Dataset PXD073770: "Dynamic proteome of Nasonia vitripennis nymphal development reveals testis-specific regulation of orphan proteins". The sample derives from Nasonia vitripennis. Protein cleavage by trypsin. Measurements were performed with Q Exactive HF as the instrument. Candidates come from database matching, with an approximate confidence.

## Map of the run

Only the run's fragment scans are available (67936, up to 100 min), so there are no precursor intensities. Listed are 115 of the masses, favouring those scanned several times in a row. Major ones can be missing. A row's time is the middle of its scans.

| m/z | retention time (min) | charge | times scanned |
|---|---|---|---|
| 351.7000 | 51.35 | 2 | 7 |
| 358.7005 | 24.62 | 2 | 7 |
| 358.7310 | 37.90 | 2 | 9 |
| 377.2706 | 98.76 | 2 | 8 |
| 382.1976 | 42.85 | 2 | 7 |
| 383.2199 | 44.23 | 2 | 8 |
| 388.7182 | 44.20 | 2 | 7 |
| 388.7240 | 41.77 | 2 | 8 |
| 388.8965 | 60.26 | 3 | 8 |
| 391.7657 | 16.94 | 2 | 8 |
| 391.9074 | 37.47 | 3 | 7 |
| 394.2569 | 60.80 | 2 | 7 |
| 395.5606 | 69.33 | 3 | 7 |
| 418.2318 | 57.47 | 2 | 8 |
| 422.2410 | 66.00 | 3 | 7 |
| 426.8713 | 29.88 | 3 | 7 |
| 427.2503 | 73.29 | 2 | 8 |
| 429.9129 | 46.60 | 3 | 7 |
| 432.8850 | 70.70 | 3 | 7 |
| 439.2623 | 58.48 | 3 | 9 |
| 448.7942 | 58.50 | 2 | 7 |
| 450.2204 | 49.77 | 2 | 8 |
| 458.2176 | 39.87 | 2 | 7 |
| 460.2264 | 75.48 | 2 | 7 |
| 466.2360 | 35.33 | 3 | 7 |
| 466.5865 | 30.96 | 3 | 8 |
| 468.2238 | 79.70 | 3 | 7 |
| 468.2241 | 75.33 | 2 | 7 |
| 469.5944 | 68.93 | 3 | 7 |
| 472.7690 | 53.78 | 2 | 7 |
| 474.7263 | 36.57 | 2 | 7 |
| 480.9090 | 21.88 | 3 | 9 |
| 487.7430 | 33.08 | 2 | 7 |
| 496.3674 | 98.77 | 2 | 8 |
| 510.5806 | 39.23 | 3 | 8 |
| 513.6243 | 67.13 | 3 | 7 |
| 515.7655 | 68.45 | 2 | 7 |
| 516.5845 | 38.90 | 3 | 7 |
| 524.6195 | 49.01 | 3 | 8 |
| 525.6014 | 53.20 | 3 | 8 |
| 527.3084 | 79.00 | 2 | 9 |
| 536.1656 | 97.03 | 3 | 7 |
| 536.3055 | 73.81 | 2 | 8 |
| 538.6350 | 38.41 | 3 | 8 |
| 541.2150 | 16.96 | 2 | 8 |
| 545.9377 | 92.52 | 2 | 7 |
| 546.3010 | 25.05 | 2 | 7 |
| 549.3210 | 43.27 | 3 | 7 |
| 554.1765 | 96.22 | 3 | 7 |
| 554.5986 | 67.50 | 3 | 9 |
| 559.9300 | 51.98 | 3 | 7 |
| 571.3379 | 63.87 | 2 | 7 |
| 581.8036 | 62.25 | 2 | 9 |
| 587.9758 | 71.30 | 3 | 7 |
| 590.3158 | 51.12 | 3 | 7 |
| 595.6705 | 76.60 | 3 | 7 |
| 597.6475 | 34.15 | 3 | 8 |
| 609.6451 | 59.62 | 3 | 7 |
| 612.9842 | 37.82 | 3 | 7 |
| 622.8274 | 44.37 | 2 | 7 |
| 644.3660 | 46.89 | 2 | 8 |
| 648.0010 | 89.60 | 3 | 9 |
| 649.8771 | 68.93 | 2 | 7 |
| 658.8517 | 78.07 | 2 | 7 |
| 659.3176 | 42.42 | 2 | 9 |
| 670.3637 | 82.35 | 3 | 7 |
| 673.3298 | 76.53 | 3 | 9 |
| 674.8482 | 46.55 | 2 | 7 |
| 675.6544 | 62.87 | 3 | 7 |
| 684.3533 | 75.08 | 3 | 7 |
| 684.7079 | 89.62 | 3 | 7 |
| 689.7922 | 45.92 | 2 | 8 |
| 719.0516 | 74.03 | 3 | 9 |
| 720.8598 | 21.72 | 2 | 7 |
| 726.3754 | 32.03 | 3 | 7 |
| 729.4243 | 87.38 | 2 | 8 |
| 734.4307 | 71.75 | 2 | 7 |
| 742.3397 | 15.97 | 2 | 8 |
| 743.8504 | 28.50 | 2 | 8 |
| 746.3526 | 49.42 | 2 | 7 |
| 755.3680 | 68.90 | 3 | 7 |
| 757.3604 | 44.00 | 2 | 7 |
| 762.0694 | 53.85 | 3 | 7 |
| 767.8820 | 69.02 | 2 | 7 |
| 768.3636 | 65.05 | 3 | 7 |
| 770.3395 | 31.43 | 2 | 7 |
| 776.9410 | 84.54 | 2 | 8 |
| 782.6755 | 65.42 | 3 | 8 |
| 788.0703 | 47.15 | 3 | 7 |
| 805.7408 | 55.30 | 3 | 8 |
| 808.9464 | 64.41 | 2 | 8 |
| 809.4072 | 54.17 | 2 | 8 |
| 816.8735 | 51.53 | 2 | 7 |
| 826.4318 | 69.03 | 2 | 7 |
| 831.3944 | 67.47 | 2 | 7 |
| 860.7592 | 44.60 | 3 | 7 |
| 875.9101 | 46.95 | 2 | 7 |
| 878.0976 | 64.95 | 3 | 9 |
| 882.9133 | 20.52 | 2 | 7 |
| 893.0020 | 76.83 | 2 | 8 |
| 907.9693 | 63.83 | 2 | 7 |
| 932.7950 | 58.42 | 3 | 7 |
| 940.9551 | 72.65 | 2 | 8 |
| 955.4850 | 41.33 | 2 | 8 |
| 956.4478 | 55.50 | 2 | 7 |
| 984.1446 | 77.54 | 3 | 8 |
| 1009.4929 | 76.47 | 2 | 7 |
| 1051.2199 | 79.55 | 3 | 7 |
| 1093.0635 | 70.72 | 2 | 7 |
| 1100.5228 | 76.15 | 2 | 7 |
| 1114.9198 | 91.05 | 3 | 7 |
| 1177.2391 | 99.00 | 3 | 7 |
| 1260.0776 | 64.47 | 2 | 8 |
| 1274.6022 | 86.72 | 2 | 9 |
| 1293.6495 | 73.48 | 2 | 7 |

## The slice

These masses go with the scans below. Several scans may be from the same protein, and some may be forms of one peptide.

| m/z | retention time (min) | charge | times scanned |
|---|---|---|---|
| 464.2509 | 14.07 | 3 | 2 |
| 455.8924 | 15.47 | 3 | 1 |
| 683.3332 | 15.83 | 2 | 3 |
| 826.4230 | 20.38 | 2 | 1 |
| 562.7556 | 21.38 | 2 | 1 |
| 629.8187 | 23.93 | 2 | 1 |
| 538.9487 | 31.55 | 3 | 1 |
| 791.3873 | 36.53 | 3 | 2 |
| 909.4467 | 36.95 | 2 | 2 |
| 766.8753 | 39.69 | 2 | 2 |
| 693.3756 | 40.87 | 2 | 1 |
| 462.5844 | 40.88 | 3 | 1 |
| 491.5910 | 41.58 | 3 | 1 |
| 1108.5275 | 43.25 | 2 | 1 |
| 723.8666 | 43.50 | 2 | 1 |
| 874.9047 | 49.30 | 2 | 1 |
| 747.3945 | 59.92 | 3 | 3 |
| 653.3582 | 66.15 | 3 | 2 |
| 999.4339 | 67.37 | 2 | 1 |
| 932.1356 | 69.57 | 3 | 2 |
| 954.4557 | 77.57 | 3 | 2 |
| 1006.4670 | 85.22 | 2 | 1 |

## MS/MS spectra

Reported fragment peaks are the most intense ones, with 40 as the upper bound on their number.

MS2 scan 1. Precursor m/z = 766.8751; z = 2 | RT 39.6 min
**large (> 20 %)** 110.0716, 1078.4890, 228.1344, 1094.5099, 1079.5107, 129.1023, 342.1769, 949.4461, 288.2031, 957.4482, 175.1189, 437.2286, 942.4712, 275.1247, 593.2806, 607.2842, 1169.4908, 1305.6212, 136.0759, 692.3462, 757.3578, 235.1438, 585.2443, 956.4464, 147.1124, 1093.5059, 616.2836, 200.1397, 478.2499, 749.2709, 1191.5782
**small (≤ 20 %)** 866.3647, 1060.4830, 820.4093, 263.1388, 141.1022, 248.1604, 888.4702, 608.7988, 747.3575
Candidate: INNLEEQVDTETK
Reliability: 99%
Runners-up: none in contention
Source protein: Myosin heavy chain, non-muscle (A0A7M7PWB7)
Annotation: 147.1124 y1+ | 248.1604 y2+ | 478.2499 y4+ | 593.2806 y5+ | 692.3462 y6+ | 820.4093 y7+ | 949.4461 y8+ | 1078.4890 y9+ | 1191.5782 y10+ | 1305.6212 y11+ | 228.1344 b2+ | 342.1769 b3+ | 129.1023 y1-H2O+ | 1060.4830 y9-H2O+ | 200.1397 a2+

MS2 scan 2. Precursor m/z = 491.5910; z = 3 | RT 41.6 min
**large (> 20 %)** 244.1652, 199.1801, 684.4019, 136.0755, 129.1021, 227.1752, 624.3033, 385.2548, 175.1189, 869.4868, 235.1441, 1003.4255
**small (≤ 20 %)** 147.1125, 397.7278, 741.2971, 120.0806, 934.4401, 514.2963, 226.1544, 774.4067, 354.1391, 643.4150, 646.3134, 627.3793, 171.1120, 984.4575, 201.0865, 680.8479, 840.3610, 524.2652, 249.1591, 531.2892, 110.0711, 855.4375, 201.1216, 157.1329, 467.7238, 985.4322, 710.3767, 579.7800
Candidate: ILYVNC(+57.02)IHTDPK
Reliability: 90%
Runners-up: none in contention
Source protein: Methanethiol oxidase (A0A7M7TE00)
Annotation: 147.1125 y1+ | 244.1652 y2+ | 710.3767 y6+ | 984.4575 y8+ | 227.1752 b2+ | 129.1021 y1-H2O+ | 226.1544 y2-H2O+ | 199.1801 a2+ | 354.1391 HTD internal | 110.0711 Imm-H | 136.0755 Imm-Y
Apparently also in the isolation window: ILAELC(+57.02)KDNIER (3+, m/z 491.93): 175.1189 y1+ | 531.2892 y4+ | 646.3134 y5+ | 774.4067 y6+ | 934.4401 y7+

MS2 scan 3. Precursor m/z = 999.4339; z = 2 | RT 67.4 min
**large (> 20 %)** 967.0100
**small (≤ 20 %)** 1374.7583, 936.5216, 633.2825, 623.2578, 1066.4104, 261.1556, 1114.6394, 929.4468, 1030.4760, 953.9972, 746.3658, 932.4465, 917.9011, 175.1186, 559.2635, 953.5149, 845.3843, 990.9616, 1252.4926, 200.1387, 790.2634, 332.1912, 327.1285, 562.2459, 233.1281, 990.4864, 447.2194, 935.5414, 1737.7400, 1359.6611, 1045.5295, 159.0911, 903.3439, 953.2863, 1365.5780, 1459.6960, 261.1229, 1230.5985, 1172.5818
Candidate: YPGGDC(+57.02)TSDIWLADDAKN
Reliability: 99%
Runners-up: none in contention
Source protein: Methanethiol oxidase (A0A7M7TE00)
Annotation: 261.1556 y2+ | 332.1912 y3+ | 447.2194 y4+ | 562.2459 y5+ | 633.2825 y6+ | 746.3658 y7+ | 932.4465 y8+ | 1045.5295 y9+ | 917.9011 y17++ | 261.1229 b2+ | 1066.4104 b10+ | 1252.4926 b11+ | 1365.5780 b12+ | 233.1281 a2+ | 327.1285 PGGD internal | 159.0911 Imm-W

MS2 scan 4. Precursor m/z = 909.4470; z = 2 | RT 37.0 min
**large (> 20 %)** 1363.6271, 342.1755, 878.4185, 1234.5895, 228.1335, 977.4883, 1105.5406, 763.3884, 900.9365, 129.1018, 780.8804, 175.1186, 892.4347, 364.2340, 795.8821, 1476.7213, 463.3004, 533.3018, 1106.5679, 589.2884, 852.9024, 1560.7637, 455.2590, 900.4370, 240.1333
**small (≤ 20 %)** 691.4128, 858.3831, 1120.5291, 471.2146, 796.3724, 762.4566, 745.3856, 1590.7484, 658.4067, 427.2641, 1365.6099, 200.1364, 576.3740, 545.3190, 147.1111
Relative to scan 1, the neutral mass is about 285.14 Da heavier. The peaks in common include scan 1's b2+ and b3+. Moved by the same mass: scan 1's y2+ to 533.3018 (y4+ here), y4+ to 763.3884 (y6+ here), y5+ to 878.4185 (y7+ here), y6+ to 977.4883 (y8+ here), y7+ to 1105.5406 (y9+ here).
Candidate: INNLEEQVDTETKER
Reliability: 99%
Runners-up: none in contention
Source protein: Myosin heavy chain, non-muscle (A0A7M7PWB7)
Annotation: 175.1186 y1+ | 533.3018 y4+ | 763.3884 y6+ | 878.4185 y7+ | 977.4883 y8+ | 1105.5406 y9+ | 1234.5895 y10+ | 1363.6271 y11+ | 1476.7213 y12+ | 1590.7484 y13+ | 795.8821 y13++ | 852.9024 y14++ | 228.1335 b2+ | 342.1755 b3+ | 455.2590 b4+ | 745.3856 y6-H2O+ | 200.1364 a2+ | 427.2641 a4+ | 900.4370 precursor-H2O++ | 900.9365 precursor-NH3++ | 471.2146 NNLE internal

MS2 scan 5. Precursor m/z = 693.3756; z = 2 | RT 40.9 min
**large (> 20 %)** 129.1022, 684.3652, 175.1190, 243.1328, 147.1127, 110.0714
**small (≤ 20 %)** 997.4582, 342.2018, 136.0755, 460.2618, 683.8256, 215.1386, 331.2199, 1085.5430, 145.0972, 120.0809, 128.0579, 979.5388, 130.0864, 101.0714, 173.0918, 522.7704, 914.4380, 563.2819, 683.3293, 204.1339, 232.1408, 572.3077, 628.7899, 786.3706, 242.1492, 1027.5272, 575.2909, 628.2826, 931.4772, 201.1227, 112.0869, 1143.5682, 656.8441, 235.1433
Candidate: ELVLQVEDERR
Reliability: 99%
Runners-up: none in contention
Source protein: Myosin heavy chain, non-muscle (A0A7M7PWB7)
Annotation: 175.1190 y1+ | 331.2199 y2+ | 460.2618 y3+ | 575.2909 y4+ | 522.7704 y8++ | 572.3077 y9++ | 243.1328 b2+ | 342.2018 b3+ | 786.3706 y6-NH3+ | 914.4380 y7-NH3+ | 1027.5272 y8-NH3+ | 215.1386 a2+ | 684.3652 precursor-H2O++ | 101.0714 Imm-Q | 112.0869 Imm-R-NH3

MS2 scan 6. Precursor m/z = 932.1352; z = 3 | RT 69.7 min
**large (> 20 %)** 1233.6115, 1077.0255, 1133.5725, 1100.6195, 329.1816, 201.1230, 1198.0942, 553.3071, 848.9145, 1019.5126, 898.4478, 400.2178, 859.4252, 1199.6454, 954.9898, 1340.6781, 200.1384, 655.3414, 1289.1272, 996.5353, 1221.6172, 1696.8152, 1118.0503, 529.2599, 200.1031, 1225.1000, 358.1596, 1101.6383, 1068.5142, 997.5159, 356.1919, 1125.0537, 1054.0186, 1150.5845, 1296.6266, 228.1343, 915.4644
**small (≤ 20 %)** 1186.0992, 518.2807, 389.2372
Candidate: SLQAELDELVNNQGTADKNVHELEK
Reliability: 99%
Runners-up: none in contention
Source protein: Myosin heavy chain, non-muscle (A0A7M7PWB7)
Annotation: 389.2372 y3+ | 518.2807 y4+ | 655.3414 y5+ | 1340.6781 y12+ | 1696.8152 y15+ | 848.9145 y15++ | 898.4478 y16++ | 954.9898 y17++ | 1019.5126 y18++ | 1077.0255 y19++ | 1133.5725 y20++ | 1198.0942 y21++ | 1233.6115 y22++ | 201.1230 b2+ | 329.1816 b3+ | 400.2178 b4+ | 529.2599 b5+ | 1068.5142 y19-NH3++ | 1125.0537 y20-NH3++ | 1225.1000 y22-NH3++ | 1289.1272 y23-NH3++ | 200.1031 QA internal | 358.1596 ELD internal

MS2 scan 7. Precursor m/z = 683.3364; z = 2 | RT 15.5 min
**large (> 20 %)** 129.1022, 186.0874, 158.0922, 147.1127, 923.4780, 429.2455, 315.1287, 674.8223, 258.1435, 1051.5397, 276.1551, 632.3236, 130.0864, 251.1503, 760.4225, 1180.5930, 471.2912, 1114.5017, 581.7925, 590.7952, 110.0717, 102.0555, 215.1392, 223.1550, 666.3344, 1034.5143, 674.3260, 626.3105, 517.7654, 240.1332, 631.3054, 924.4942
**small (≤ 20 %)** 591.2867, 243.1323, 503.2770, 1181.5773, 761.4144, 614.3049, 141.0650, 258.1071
Candidate: NAEQYKEQVEK
Reliability: 99%
Runners-up: none in contention
Source protein: Myosin heavy chain, non-muscle (A0A7M7PWB7)
Annotation: 147.1127 y1+ | 276.1551 y2+ | 503.2770 y4+ | 632.3236 y5+ | 760.4225 y6+ | 923.4780 y7+ | 1051.5397 y8+ | 1180.5930 y9+ | 590.7952 y9++ | 626.3105 y10++ | 186.0874 b2+ | 315.1287 b3+ | 129.1022 y1-H2O+ | 130.0864 y1-NH3+ | 258.1435 y2-H2O+ | 614.3049 y5-H2O+ | 1034.5143 y8-NH3+ | 517.7654 y8-NH3++ | 581.7925 y9-H2O++ | 158.0922 a2+ | 674.3260 precursor-H2O++ | 674.8223 precursor-NH3++ | 258.1071 EQ internal | 102.0555 Imm-E

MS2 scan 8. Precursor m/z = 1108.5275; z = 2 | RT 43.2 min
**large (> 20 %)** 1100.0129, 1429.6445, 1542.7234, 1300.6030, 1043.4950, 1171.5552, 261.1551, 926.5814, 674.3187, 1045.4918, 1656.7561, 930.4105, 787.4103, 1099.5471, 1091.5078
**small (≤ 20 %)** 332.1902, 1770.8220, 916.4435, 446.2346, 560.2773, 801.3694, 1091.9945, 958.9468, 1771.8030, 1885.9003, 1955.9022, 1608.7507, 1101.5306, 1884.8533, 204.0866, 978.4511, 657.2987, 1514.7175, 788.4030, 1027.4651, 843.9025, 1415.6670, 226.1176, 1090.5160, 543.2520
Candidate: VAETERDELQEELNNNANK
Reliability: 99%
Runners-up: none in contention
Source protein: Myosin heavy chain, non-muscle (A0A7M7PWB7)
Annotation: 261.1551 y2+ | 332.1902 y3+ | 446.2346 y4+ | 560.2773 y5+ | 674.3187 y6+ | 787.4103 y7+ | 916.4435 y8+ | 1045.4918 y9+ | 1415.6670 y12+ | 843.9025 y14++ | 958.9468 y16++ | 801.3694 b7+ | 930.4105 b8+ | 1043.4950 b9+ | 1171.5552 b10+ | 1300.6030 b11+ | 1429.6445 b12+ | 1542.7234 b13+ | 1656.7561 b14+ | 1770.8220 b15+ | 1884.8533 b16+ | 1955.9022 b17+ | 978.4511 b17++ | 543.2520 y5-NH3+ | 657.2987 y6-NH3+ | 1027.4651 y9-H2O+ | 1100.0129 precursor-NH3++

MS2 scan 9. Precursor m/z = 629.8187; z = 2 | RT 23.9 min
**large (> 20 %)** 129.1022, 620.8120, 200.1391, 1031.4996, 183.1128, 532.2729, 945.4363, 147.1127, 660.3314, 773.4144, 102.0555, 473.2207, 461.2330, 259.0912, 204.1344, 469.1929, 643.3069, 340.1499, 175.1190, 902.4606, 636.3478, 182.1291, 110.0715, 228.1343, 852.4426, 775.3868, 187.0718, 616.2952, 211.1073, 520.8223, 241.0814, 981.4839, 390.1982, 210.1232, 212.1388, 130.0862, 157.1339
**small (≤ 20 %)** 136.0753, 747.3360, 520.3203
Candidate: QVEELQAANEK
Reliability: 99%
Runners-up: none in contention
Source protein: Myosin heavy chain, non-muscle (A0A7M7PWB7)
Annotation: 147.1127 y1+ | 390.1982 y3+ | 461.2330 y4+ | 532.2729 y5+ | 660.3314 y6+ | 773.4144 y7+ | 902.4606 y8+ | 1031.4996 y9+ | 228.1343 b2+ | 129.1022 y1-H2O+ | 130.0862 y1-NH3+ | 643.3069 y6-NH3+ | 210.1232 b2-H2O+ | 211.1073 b2-NH3+ | 340.1499 b3-NH3+ | 469.1929 b4-NH3+ | 200.1391 a2+ | 620.8120 precursor-H2O++ | 241.0814 EE-H2O internal | 259.0912 EE internal | 102.0555 Imm-E

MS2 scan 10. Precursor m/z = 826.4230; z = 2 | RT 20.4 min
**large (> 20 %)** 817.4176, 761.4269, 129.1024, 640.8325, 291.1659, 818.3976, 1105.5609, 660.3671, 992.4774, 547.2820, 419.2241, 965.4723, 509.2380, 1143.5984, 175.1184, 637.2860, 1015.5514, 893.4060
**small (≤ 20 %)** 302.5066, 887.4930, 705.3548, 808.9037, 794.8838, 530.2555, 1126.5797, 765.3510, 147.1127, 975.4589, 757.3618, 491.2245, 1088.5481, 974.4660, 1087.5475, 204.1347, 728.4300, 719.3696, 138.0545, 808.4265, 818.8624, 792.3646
Candidate: ELEHQQQVIQQSGK
Reliability: 99%
Runners-up: none in contention
Source protein: Sec20 C-terminal domain-containing protein (100119369, A0A7M7J1Q2)
Annotation: 147.1127 y1+ | 204.1347 y2+ | 291.1659 y3+ | 419.2241 y4+ | 547.2820 y5+ | 660.3671 y6+ | 887.4930 y8+ | 1015.5514 y9+ | 640.8325 y11++ | 705.3548 y12++ | 509.2380 b4+ | 637.2860 b5+ | 765.3510 b6+ | 893.4060 b7+ | 992.4774 b8+ | 1105.5609 b9+ | 129.1024 y1-H2O+ | 530.2555 y5-NH3+ | 1126.5797 y10-NH3+ | 491.2245 b4-H2O+ | 974.4660 b8-H2O+ | 975.4589 b8-NH3+ | 1087.5475 b9-H2O+ | 817.4176 precursor-H2O++ | 1088.5481 b9-H2O+ M+1

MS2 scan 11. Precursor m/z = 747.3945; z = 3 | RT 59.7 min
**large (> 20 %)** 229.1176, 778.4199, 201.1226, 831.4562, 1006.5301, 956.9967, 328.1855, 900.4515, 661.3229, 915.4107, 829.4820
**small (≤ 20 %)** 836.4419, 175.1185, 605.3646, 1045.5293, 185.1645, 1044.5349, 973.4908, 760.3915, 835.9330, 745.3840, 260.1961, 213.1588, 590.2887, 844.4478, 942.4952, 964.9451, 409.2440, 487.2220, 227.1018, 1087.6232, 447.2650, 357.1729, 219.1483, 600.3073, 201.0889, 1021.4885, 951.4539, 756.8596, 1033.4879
Candidate: VEVLEDPELEKQPEPVYVK
Reliability: 99%
Runners-up: none in contention
Source protein: Methanethiol oxidase (A0A7M7TE00)
Annotation: 409.2440 y3+ | 605.3646 y5+ | 831.4562 y7+ | 778.4199 y13++ | 835.9330 y14++ | 900.4515 y15++ | 956.9967 y16++ | 1006.5301 y17++ | 229.1176 b2+ | 328.1855 b3+ | 942.4952 y8-NH3+ | 201.1226 a2+ | 185.1645 VL-CO internal | 213.1588 VL internal | 227.1018 PE internal | 836.4419 y14++ M+1
Apparently also in the isolation window: VTKPPNILIC(+57.02)ADSAVASDNVR (3+, m/z 747.39): 175.1185 y1+ | 590.2887 y5+ | 661.3229 y6+ | 760.3915 y7+ | 1033.4879 y10+

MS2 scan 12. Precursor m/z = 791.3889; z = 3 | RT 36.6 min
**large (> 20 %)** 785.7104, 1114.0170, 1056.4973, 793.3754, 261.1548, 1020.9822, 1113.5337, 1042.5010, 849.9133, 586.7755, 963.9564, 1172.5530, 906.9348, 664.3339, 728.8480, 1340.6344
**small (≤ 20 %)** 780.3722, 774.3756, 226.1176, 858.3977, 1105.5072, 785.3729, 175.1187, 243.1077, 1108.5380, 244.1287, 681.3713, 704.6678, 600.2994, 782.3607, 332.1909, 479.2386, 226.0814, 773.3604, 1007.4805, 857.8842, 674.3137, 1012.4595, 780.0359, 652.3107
Compared with scan 8, the neutral mass is about 156.10 Da heavier. Recurring here: scan 8's y2+, y3+ and y6+. Moved by the same mass, divided by the ion's charge: scan 8's b17++ to 1056.4973 (b18++ here).
Candidate: RVAETERDELQEELNNNANK
Reliability: 99%
Runners-up: none in contention
Source protein: Myosin heavy chain, non-muscle (A0A7M7PWB7)
Annotation: 261.1548 y2+ | 332.1909 y3+ | 674.3137 y6+ | 1108.5380 y19++ | 479.2386 b8++ | 600.2994 b10++ | 664.3339 b11++ | 728.8480 b12++ | 793.3754 b13++ | 849.9133 b14++ | 906.9348 b15++ | 963.9564 b16++ | 1020.9822 b17++ | 1056.4973 b18++ | 1113.5337 b19++ | 244.1287 y2-NH3+ | 1012.4595 b17-NH3++ | 785.3729 precursor-H2O+++ | 785.7104 precursor-NH3+++

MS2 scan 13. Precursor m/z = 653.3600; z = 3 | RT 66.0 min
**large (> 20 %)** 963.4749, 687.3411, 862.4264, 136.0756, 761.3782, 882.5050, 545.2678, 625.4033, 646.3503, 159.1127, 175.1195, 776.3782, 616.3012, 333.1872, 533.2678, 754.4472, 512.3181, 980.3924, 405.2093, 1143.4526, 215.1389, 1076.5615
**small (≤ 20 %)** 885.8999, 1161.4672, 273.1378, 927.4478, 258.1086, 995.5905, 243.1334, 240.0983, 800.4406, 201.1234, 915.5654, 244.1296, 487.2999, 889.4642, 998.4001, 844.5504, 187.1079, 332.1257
Candidate: KAQLAIEQLTTDLQTER
Reliability: 99%
Runners-up: none in contention
Source protein: Myosin heavy chain, non-muscle (A0A7M7PWB7)
Annotation: 175.1195 y1+ | 405.2093 y3+ | 533.2678 y4+ | 646.3503 y5+ | 761.3782 y6+ | 862.4264 y7+ | 963.4749 y8+ | 1076.5615 y9+ | 512.3181 b5+ | 625.4033 b6+ | 754.4472 b7+ | 882.5050 b8+ | 995.5905 b9+ | 215.1389 LT internal | 240.0983 EQ-H2O internal | 243.1334 IE internal | 258.1086 EQ internal

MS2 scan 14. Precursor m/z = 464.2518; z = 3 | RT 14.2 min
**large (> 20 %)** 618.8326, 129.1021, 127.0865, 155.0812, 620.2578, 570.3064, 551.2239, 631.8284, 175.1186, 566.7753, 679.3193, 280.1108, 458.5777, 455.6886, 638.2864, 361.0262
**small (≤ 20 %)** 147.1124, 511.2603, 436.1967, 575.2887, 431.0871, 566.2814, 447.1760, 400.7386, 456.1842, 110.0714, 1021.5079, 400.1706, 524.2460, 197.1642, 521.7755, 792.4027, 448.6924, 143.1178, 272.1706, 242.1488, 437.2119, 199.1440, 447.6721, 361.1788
Candidate: KLQTQIKDC(+57.02)TR
Reliability: 99%
Runners-up: none in contention
Source protein: Myosin heavy chain, non-muscle (A0A7M7PWB7)
Annotation: 175.1186 y1+ | 436.1967 y3+ | 551.2239 y4+ | 679.3193 y5+ | 792.4027 y6+ | 1021.5079 y8+ | 511.2603 y8++ | 575.2887 y9++ | 631.8284 y10++ | 566.2814 y9-H2O++ | 566.7753 y9-NH3++ | 458.5777 precursor-NH3+++

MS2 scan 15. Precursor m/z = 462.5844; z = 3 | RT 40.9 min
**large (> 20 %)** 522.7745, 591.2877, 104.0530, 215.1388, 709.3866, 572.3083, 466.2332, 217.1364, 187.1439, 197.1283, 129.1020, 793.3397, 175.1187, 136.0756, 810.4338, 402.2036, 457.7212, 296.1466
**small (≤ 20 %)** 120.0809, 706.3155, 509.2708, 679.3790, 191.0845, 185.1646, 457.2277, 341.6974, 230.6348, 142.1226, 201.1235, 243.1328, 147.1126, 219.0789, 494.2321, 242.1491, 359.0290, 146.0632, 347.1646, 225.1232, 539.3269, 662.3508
Same neutral mass as scan 5, in a different charge state and at about the same time. Recurring here: that scan's b2+, y1+, y8++ and y9++.
Candidate: ELVLQVEDERR
Reliability: 99%
Runners-up: none in contention
Source protein: Myosin heavy chain, non-muscle (A0A7M7PWB7)
Annotation: 175.1187 y1+ | 230.6348 y3++ | 402.2036 y6++ | 466.2332 y7++ | 522.7745 y8++ | 572.3083 y9++ | 243.1328 b2+ | 457.2277 y7-H2O++ | 457.7212 y7-NH3++ | 225.1232 b2-H2O+ | 215.1388 a2+

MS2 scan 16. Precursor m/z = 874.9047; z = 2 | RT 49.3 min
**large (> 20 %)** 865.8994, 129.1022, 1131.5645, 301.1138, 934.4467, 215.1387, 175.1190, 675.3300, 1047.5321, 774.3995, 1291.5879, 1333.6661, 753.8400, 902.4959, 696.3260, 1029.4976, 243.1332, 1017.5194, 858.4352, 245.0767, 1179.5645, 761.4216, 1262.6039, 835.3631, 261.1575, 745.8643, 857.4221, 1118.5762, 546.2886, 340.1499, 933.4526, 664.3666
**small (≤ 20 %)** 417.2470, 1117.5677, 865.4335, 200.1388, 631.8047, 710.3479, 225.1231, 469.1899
Candidate: ELDEMNDKVEELER
Reliability: 99%
Runners-up: none in contention
Source protein: Myosin heavy chain, non-muscle (A0A7M7PWB7)
Annotation: 175.1190 y1+ | 417.2470 y3+ | 546.2886 y4+ | 675.3300 y5+ | 774.3995 y6+ | 902.4959 y7+ | 1017.5194 y8+ | 1131.5645 y9+ | 1262.6039 y10+ | 631.8047 y10++ | 696.3260 y11++ | 753.8400 y12++ | 243.1332 b2+ | 225.1231 b2-H2O+ | 340.1499 b3-H2O+ | 469.1899 b4-H2O+ | 215.1387 a2+ | 865.8994 precursor-H2O++ | 245.0767 DE internal

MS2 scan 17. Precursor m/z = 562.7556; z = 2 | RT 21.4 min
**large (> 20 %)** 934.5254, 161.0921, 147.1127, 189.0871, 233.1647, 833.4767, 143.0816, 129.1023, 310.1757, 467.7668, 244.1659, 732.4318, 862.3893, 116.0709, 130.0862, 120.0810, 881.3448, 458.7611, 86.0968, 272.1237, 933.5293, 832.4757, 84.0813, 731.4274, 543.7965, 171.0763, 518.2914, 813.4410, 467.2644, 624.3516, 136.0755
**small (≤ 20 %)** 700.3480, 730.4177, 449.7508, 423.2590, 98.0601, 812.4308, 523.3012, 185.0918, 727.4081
Candidate: no peptide assigned

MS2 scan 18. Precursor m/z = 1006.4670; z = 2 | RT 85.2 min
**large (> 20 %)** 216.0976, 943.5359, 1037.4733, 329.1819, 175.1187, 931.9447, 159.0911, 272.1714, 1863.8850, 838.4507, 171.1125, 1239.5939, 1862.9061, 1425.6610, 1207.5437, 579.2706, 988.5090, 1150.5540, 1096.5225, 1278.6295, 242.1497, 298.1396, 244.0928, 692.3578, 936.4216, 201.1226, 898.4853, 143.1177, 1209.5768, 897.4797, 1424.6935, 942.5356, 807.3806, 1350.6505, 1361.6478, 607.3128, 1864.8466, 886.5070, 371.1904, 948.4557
Candidate: GLEADVM(+15.99)QLTEDLTSSER isolated at M+2
Reliability: 98%
Runners-up: none in contention
Source protein: Myosin heavy chain, non-muscle (A0A7M7PWB7)
Annotation: 175.1187 y1+ | 579.2706 y5+ | 692.3578 y6+ | 807.3806 y7+ | 936.4216 y8+ | 1037.4733 y9+ | 1150.5540 y10+ | 1278.6295 y11+ | 1425.6610 y12+ | 171.1125 b2+ | 371.1904 b4+ | 1361.6478 y12-CH4SO+ | 143.1177 a2+

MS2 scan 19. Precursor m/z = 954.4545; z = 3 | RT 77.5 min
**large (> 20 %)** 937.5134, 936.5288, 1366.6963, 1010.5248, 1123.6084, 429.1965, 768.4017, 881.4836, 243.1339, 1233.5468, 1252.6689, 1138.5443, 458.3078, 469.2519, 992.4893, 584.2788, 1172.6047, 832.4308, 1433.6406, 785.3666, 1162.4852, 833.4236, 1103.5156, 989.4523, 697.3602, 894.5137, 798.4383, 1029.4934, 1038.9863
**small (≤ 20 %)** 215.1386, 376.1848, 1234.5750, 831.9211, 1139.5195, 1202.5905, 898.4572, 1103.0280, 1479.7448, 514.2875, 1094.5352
Candidate: ISEQQAQVEELEDELQC(+57.02)TEDAKLR
Reliability: 90%
Runners-up: none in contention
Source protein: Myosin heavy chain, non-muscle (A0A7M7PWB7)
Annotation: 992.4893 y8+ | 989.4523 y16++ | 1038.9863 y17++ | 1103.0280 y18++ | 1138.5443 y19++ | 1202.5905 y20++ | 785.3666 b7+ | 1103.5156 y9-NH3+

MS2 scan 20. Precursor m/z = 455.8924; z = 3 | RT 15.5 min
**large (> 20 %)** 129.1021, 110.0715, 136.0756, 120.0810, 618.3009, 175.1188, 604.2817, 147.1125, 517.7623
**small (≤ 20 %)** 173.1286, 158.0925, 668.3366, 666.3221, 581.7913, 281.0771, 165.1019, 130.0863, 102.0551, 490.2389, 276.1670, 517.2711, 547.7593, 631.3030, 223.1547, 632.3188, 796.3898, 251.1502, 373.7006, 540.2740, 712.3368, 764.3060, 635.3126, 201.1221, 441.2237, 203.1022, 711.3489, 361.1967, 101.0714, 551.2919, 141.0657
Candidate: NAEQYKEQVEK
Reliability: 60%
Runners-up: another sequence or form 40%
Source protein: Myosin heavy chain, non-muscle (A0A7M7PWB7), if the peptide is right
Annotation: 147.1125 y1+ | 632.3188 y5+ | 129.1021 y1-H2O+ | 130.0863 y1-NH3+ | 517.2711 y8-H2O++ | 517.7623 y8-NH3++ | 581.7913 y9-H2O++ | 158.0925 a2+ | 101.0714 Imm-Q | 102.0551 Imm-E | 136.0756 Imm-Y

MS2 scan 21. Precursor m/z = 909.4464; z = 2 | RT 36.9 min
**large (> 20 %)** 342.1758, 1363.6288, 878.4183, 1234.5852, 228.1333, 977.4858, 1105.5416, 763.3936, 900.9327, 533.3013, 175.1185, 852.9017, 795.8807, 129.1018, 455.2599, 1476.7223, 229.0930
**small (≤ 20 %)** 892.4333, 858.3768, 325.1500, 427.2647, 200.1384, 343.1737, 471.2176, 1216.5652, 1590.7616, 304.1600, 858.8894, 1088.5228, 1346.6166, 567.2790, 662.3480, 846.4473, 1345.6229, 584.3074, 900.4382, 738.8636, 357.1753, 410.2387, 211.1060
Same precursor as scan 4 and at about the same time. The peaks in common include scan 4's y8+, y9+, y10+, y11+, y12+, y13+, y13++ and y14++.
Candidate: INNLEEQVDTETKER
Reliability: 99%
Runners-up: none in contention
Source protein: Myosin heavy chain, non-muscle (A0A7M7PWB7)
Annotation: 175.1185 y1+ | 304.1600 y2+ | 533.3013 y4+ | 662.3480 y5+ | 763.3936 y6+ | 878.4183 y7+ | 977.4858 y8+ | 1105.5416 y9+ | 1234.5852 y10+ | 1363.6288 y11+ | 1476.7223 y12+ | 738.8636 y12++ | 1590.7616 y13+ | 795.8807 y13++ | 852.9017 y14++ | 228.1333 b2+ | 342.1758 b3+ | 455.2599 b4+ | 584.3074 b5+ | 1088.5228 y9-NH3+ | 1216.5652 y10-H2O+ | 1345.6229 y11-H2O+ | 211.1060 b2-NH3+ | 325.1500 b3-NH3+ | 567.2790 b5-NH3+ | 200.1384 a2+ | 427.2647 a4+ | 900.4382 precursor-H2O++ | 900.9327 precursor-NH3++ | 229.0930 NN internal | 357.1753 NLE internal | 471.2176 NNLE internal | 1346.6166 y11-H2O+ M+1

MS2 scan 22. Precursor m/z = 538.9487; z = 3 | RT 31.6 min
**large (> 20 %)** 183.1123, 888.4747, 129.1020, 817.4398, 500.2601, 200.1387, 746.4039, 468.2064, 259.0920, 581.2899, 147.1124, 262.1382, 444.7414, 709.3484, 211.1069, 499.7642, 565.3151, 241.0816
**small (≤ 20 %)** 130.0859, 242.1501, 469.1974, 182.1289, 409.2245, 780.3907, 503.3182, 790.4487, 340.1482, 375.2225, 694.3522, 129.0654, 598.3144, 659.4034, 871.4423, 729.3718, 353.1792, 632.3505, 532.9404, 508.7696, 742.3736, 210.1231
Relative to scan 9, the neutral mass is about 356.20 Da heavier. Recurring here: that scan's y1+. Shifted by that mass: that scan's y3+ to 746.4039 (y6+ here), y4+ to 817.4398 (y7+ here), y5+ to 888.4747 (y8+ here).
Candidate: QVEELQAANEKLDK
Reliability: 99%
Runners-up: none in contention
Source protein: Myosin heavy chain, non-muscle (A0A7M7PWB7)
Annotation: 147.1124 y1+ | 262.1382 y2+ | 375.2225 y3+ | 503.3182 y4+ | 632.3505 y5+ | 746.4039 y6+ | 817.4398 y7+ | 409.2245 y7++ | 888.4747 y8+ | 444.7414 y8++ | 508.7696 y9++ | 565.3151 y10++ | 694.3522 y12++ | 129.1020 y1-H2O+ | 130.0859 y1-NH3+ | 729.3718 y6-NH3+ | 871.4423 y8-NH3+ | 499.7642 y9-H2O++ | 500.2601 y9-NH3++ | 210.1231 b2-H2O+ | 211.1069 b2-NH3+ | 340.1482 b3-NH3+ | 468.2064 b4-H2O+ | 469.1974 b4-NH3+ | 581.2899 b5-H2O+ | 709.3484 b6-H2O+ | 780.3907 b7-H2O+ | 200.1387 a2+ | 532.9404 precursor-H2O+++ | 241.0816 EE-H2O internal | 242.1501 LQ internal | 259.0920 EE internal

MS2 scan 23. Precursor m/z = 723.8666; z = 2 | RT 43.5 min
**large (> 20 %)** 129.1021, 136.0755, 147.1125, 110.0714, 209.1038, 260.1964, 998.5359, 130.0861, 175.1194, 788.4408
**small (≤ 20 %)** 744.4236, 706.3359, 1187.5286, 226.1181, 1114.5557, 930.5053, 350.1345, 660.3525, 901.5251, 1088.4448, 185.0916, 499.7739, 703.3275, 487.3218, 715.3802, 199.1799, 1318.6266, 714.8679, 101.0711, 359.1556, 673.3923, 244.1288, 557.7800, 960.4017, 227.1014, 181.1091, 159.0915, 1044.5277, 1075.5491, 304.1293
Candidate: KDDGTWAADQVIK
Reliability: 99%
Runners-up: none in contention
Source protein: Methanethiol oxidase (A0A7M7TE00)
Annotation: 147.1125 y1+ | 260.1964 y2+ | 487.3218 y4+ | 673.3923 y6+ | 744.4236 y7+ | 930.5053 y8+ | 1318.6266 y12+ | 244.1288 b2+ | 359.1556 b3+ | 960.4017 b9+ | 1187.5286 b11+ | 129.1021 y1-H2O+ | 130.0861 y1-NH3+ | 226.1181 b2-H2O+ | 227.1014 b2-NH3+ | 101.0711 Imm-Q | 159.0915 Imm-W

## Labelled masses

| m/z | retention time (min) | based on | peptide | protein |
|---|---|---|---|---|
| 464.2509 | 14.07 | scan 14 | KLQTQIKDC(+57.02)TR | Myosin heavy chain, non-muscle (A0A7M7PWB7) |
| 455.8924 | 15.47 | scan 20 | NAEQYKEQVEK (uncertain) | Myosin heavy chain, non-muscle (A0A7M7PWB7), if the peptide is right |
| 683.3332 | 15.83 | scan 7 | NAEQYKEQVEK | Myosin heavy chain, non-muscle (A0A7M7PWB7) |
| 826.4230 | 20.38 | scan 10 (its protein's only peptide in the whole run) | ELEHQQQVIQQSGK | Sec20 C-terminal domain-containing protein (A0A7M7J1Q2) (rests on one peptide) |
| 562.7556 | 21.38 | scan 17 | unknown | - |
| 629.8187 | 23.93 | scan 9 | QVEELQAANEK | Myosin heavy chain, non-muscle (A0A7M7PWB7) |
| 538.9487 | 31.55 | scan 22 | QVEELQAANEKLDK | Myosin heavy chain, non-muscle (A0A7M7PWB7) |
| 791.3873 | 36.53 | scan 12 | RVAETERDELQEELNNNANK | Myosin heavy chain, non-muscle (A0A7M7PWB7) |
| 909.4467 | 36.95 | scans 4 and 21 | INNLEEQVDTETKER | Myosin heavy chain, non-muscle (A0A7M7PWB7) |
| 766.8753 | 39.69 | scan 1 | INNLEEQVDTETK | Myosin heavy chain, non-muscle (A0A7M7PWB7) |
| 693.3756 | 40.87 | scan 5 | ELVLQVEDERR | Myosin heavy chain, non-muscle (A0A7M7PWB7) |
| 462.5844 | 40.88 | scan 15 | ELVLQVEDERR | Myosin heavy chain, non-muscle (A0A7M7PWB7) |
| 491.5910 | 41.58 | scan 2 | ILYVNC(+57.02)IHTDPK | Methanethiol oxidase (A0A7M7TE00) |
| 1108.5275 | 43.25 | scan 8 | VAETERDELQEELNNNANK | Myosin heavy chain, non-muscle (A0A7M7PWB7) |
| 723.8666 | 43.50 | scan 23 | KDDGTWAADQVIK | Methanethiol oxidase (A0A7M7TE00) |
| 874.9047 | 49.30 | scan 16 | ELDEMNDKVEELER | Myosin heavy chain, non-muscle (A0A7M7PWB7) |
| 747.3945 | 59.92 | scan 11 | VEVLEDPELEKQPEPVYVK | Methanethiol oxidase (A0A7M7TE00) |
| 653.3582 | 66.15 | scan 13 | KAQLAIEQLTTDLQTER | Myosin heavy chain, non-muscle (A0A7M7PWB7) |
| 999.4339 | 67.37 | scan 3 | YPGGDC(+57.02)TSDIWLADDAKN | Methanethiol oxidase (A0A7M7TE00) |
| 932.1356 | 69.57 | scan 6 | SLQAELDELVNNQGTADKNVHELEK | Myosin heavy chain, non-muscle (A0A7M7PWB7) |
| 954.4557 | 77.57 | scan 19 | ISEQQAQVEELEDELQC(+57.02)TEDAKLR | Myosin heavy chain, non-muscle (A0A7M7PWB7) |
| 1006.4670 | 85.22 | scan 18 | GLEADVM(+15.99)QLTEDLTSSER isolated at M+2 | Myosin heavy chain, non-muscle (A0A7M7PWB7) |

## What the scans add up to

- Scans 1, 4, 5, 6, 7, 8, 9, 12, 13, 14, 15, 16, 18, 19, 21 and 22: 14 peptides of Myosin heavy chain, non-muscle (A0A7M7PWB7). These scans cover residues 1418-1431, 1502-1515, 1519-1543, 1552-1575, 1660-1670, 1695-1712, 1715-1734, 1772-1788, 1834-1848 and 1864-1885 of its 2009 residues. Scan 20 may belong here too.
- Scans 2, 3, 11 and 23: 4 peptides of Methanethiol oxidase (A0A7M7TE00). These scans cover residues 31-42, 283-295, 364-382 and 464-481 of its 481 residues.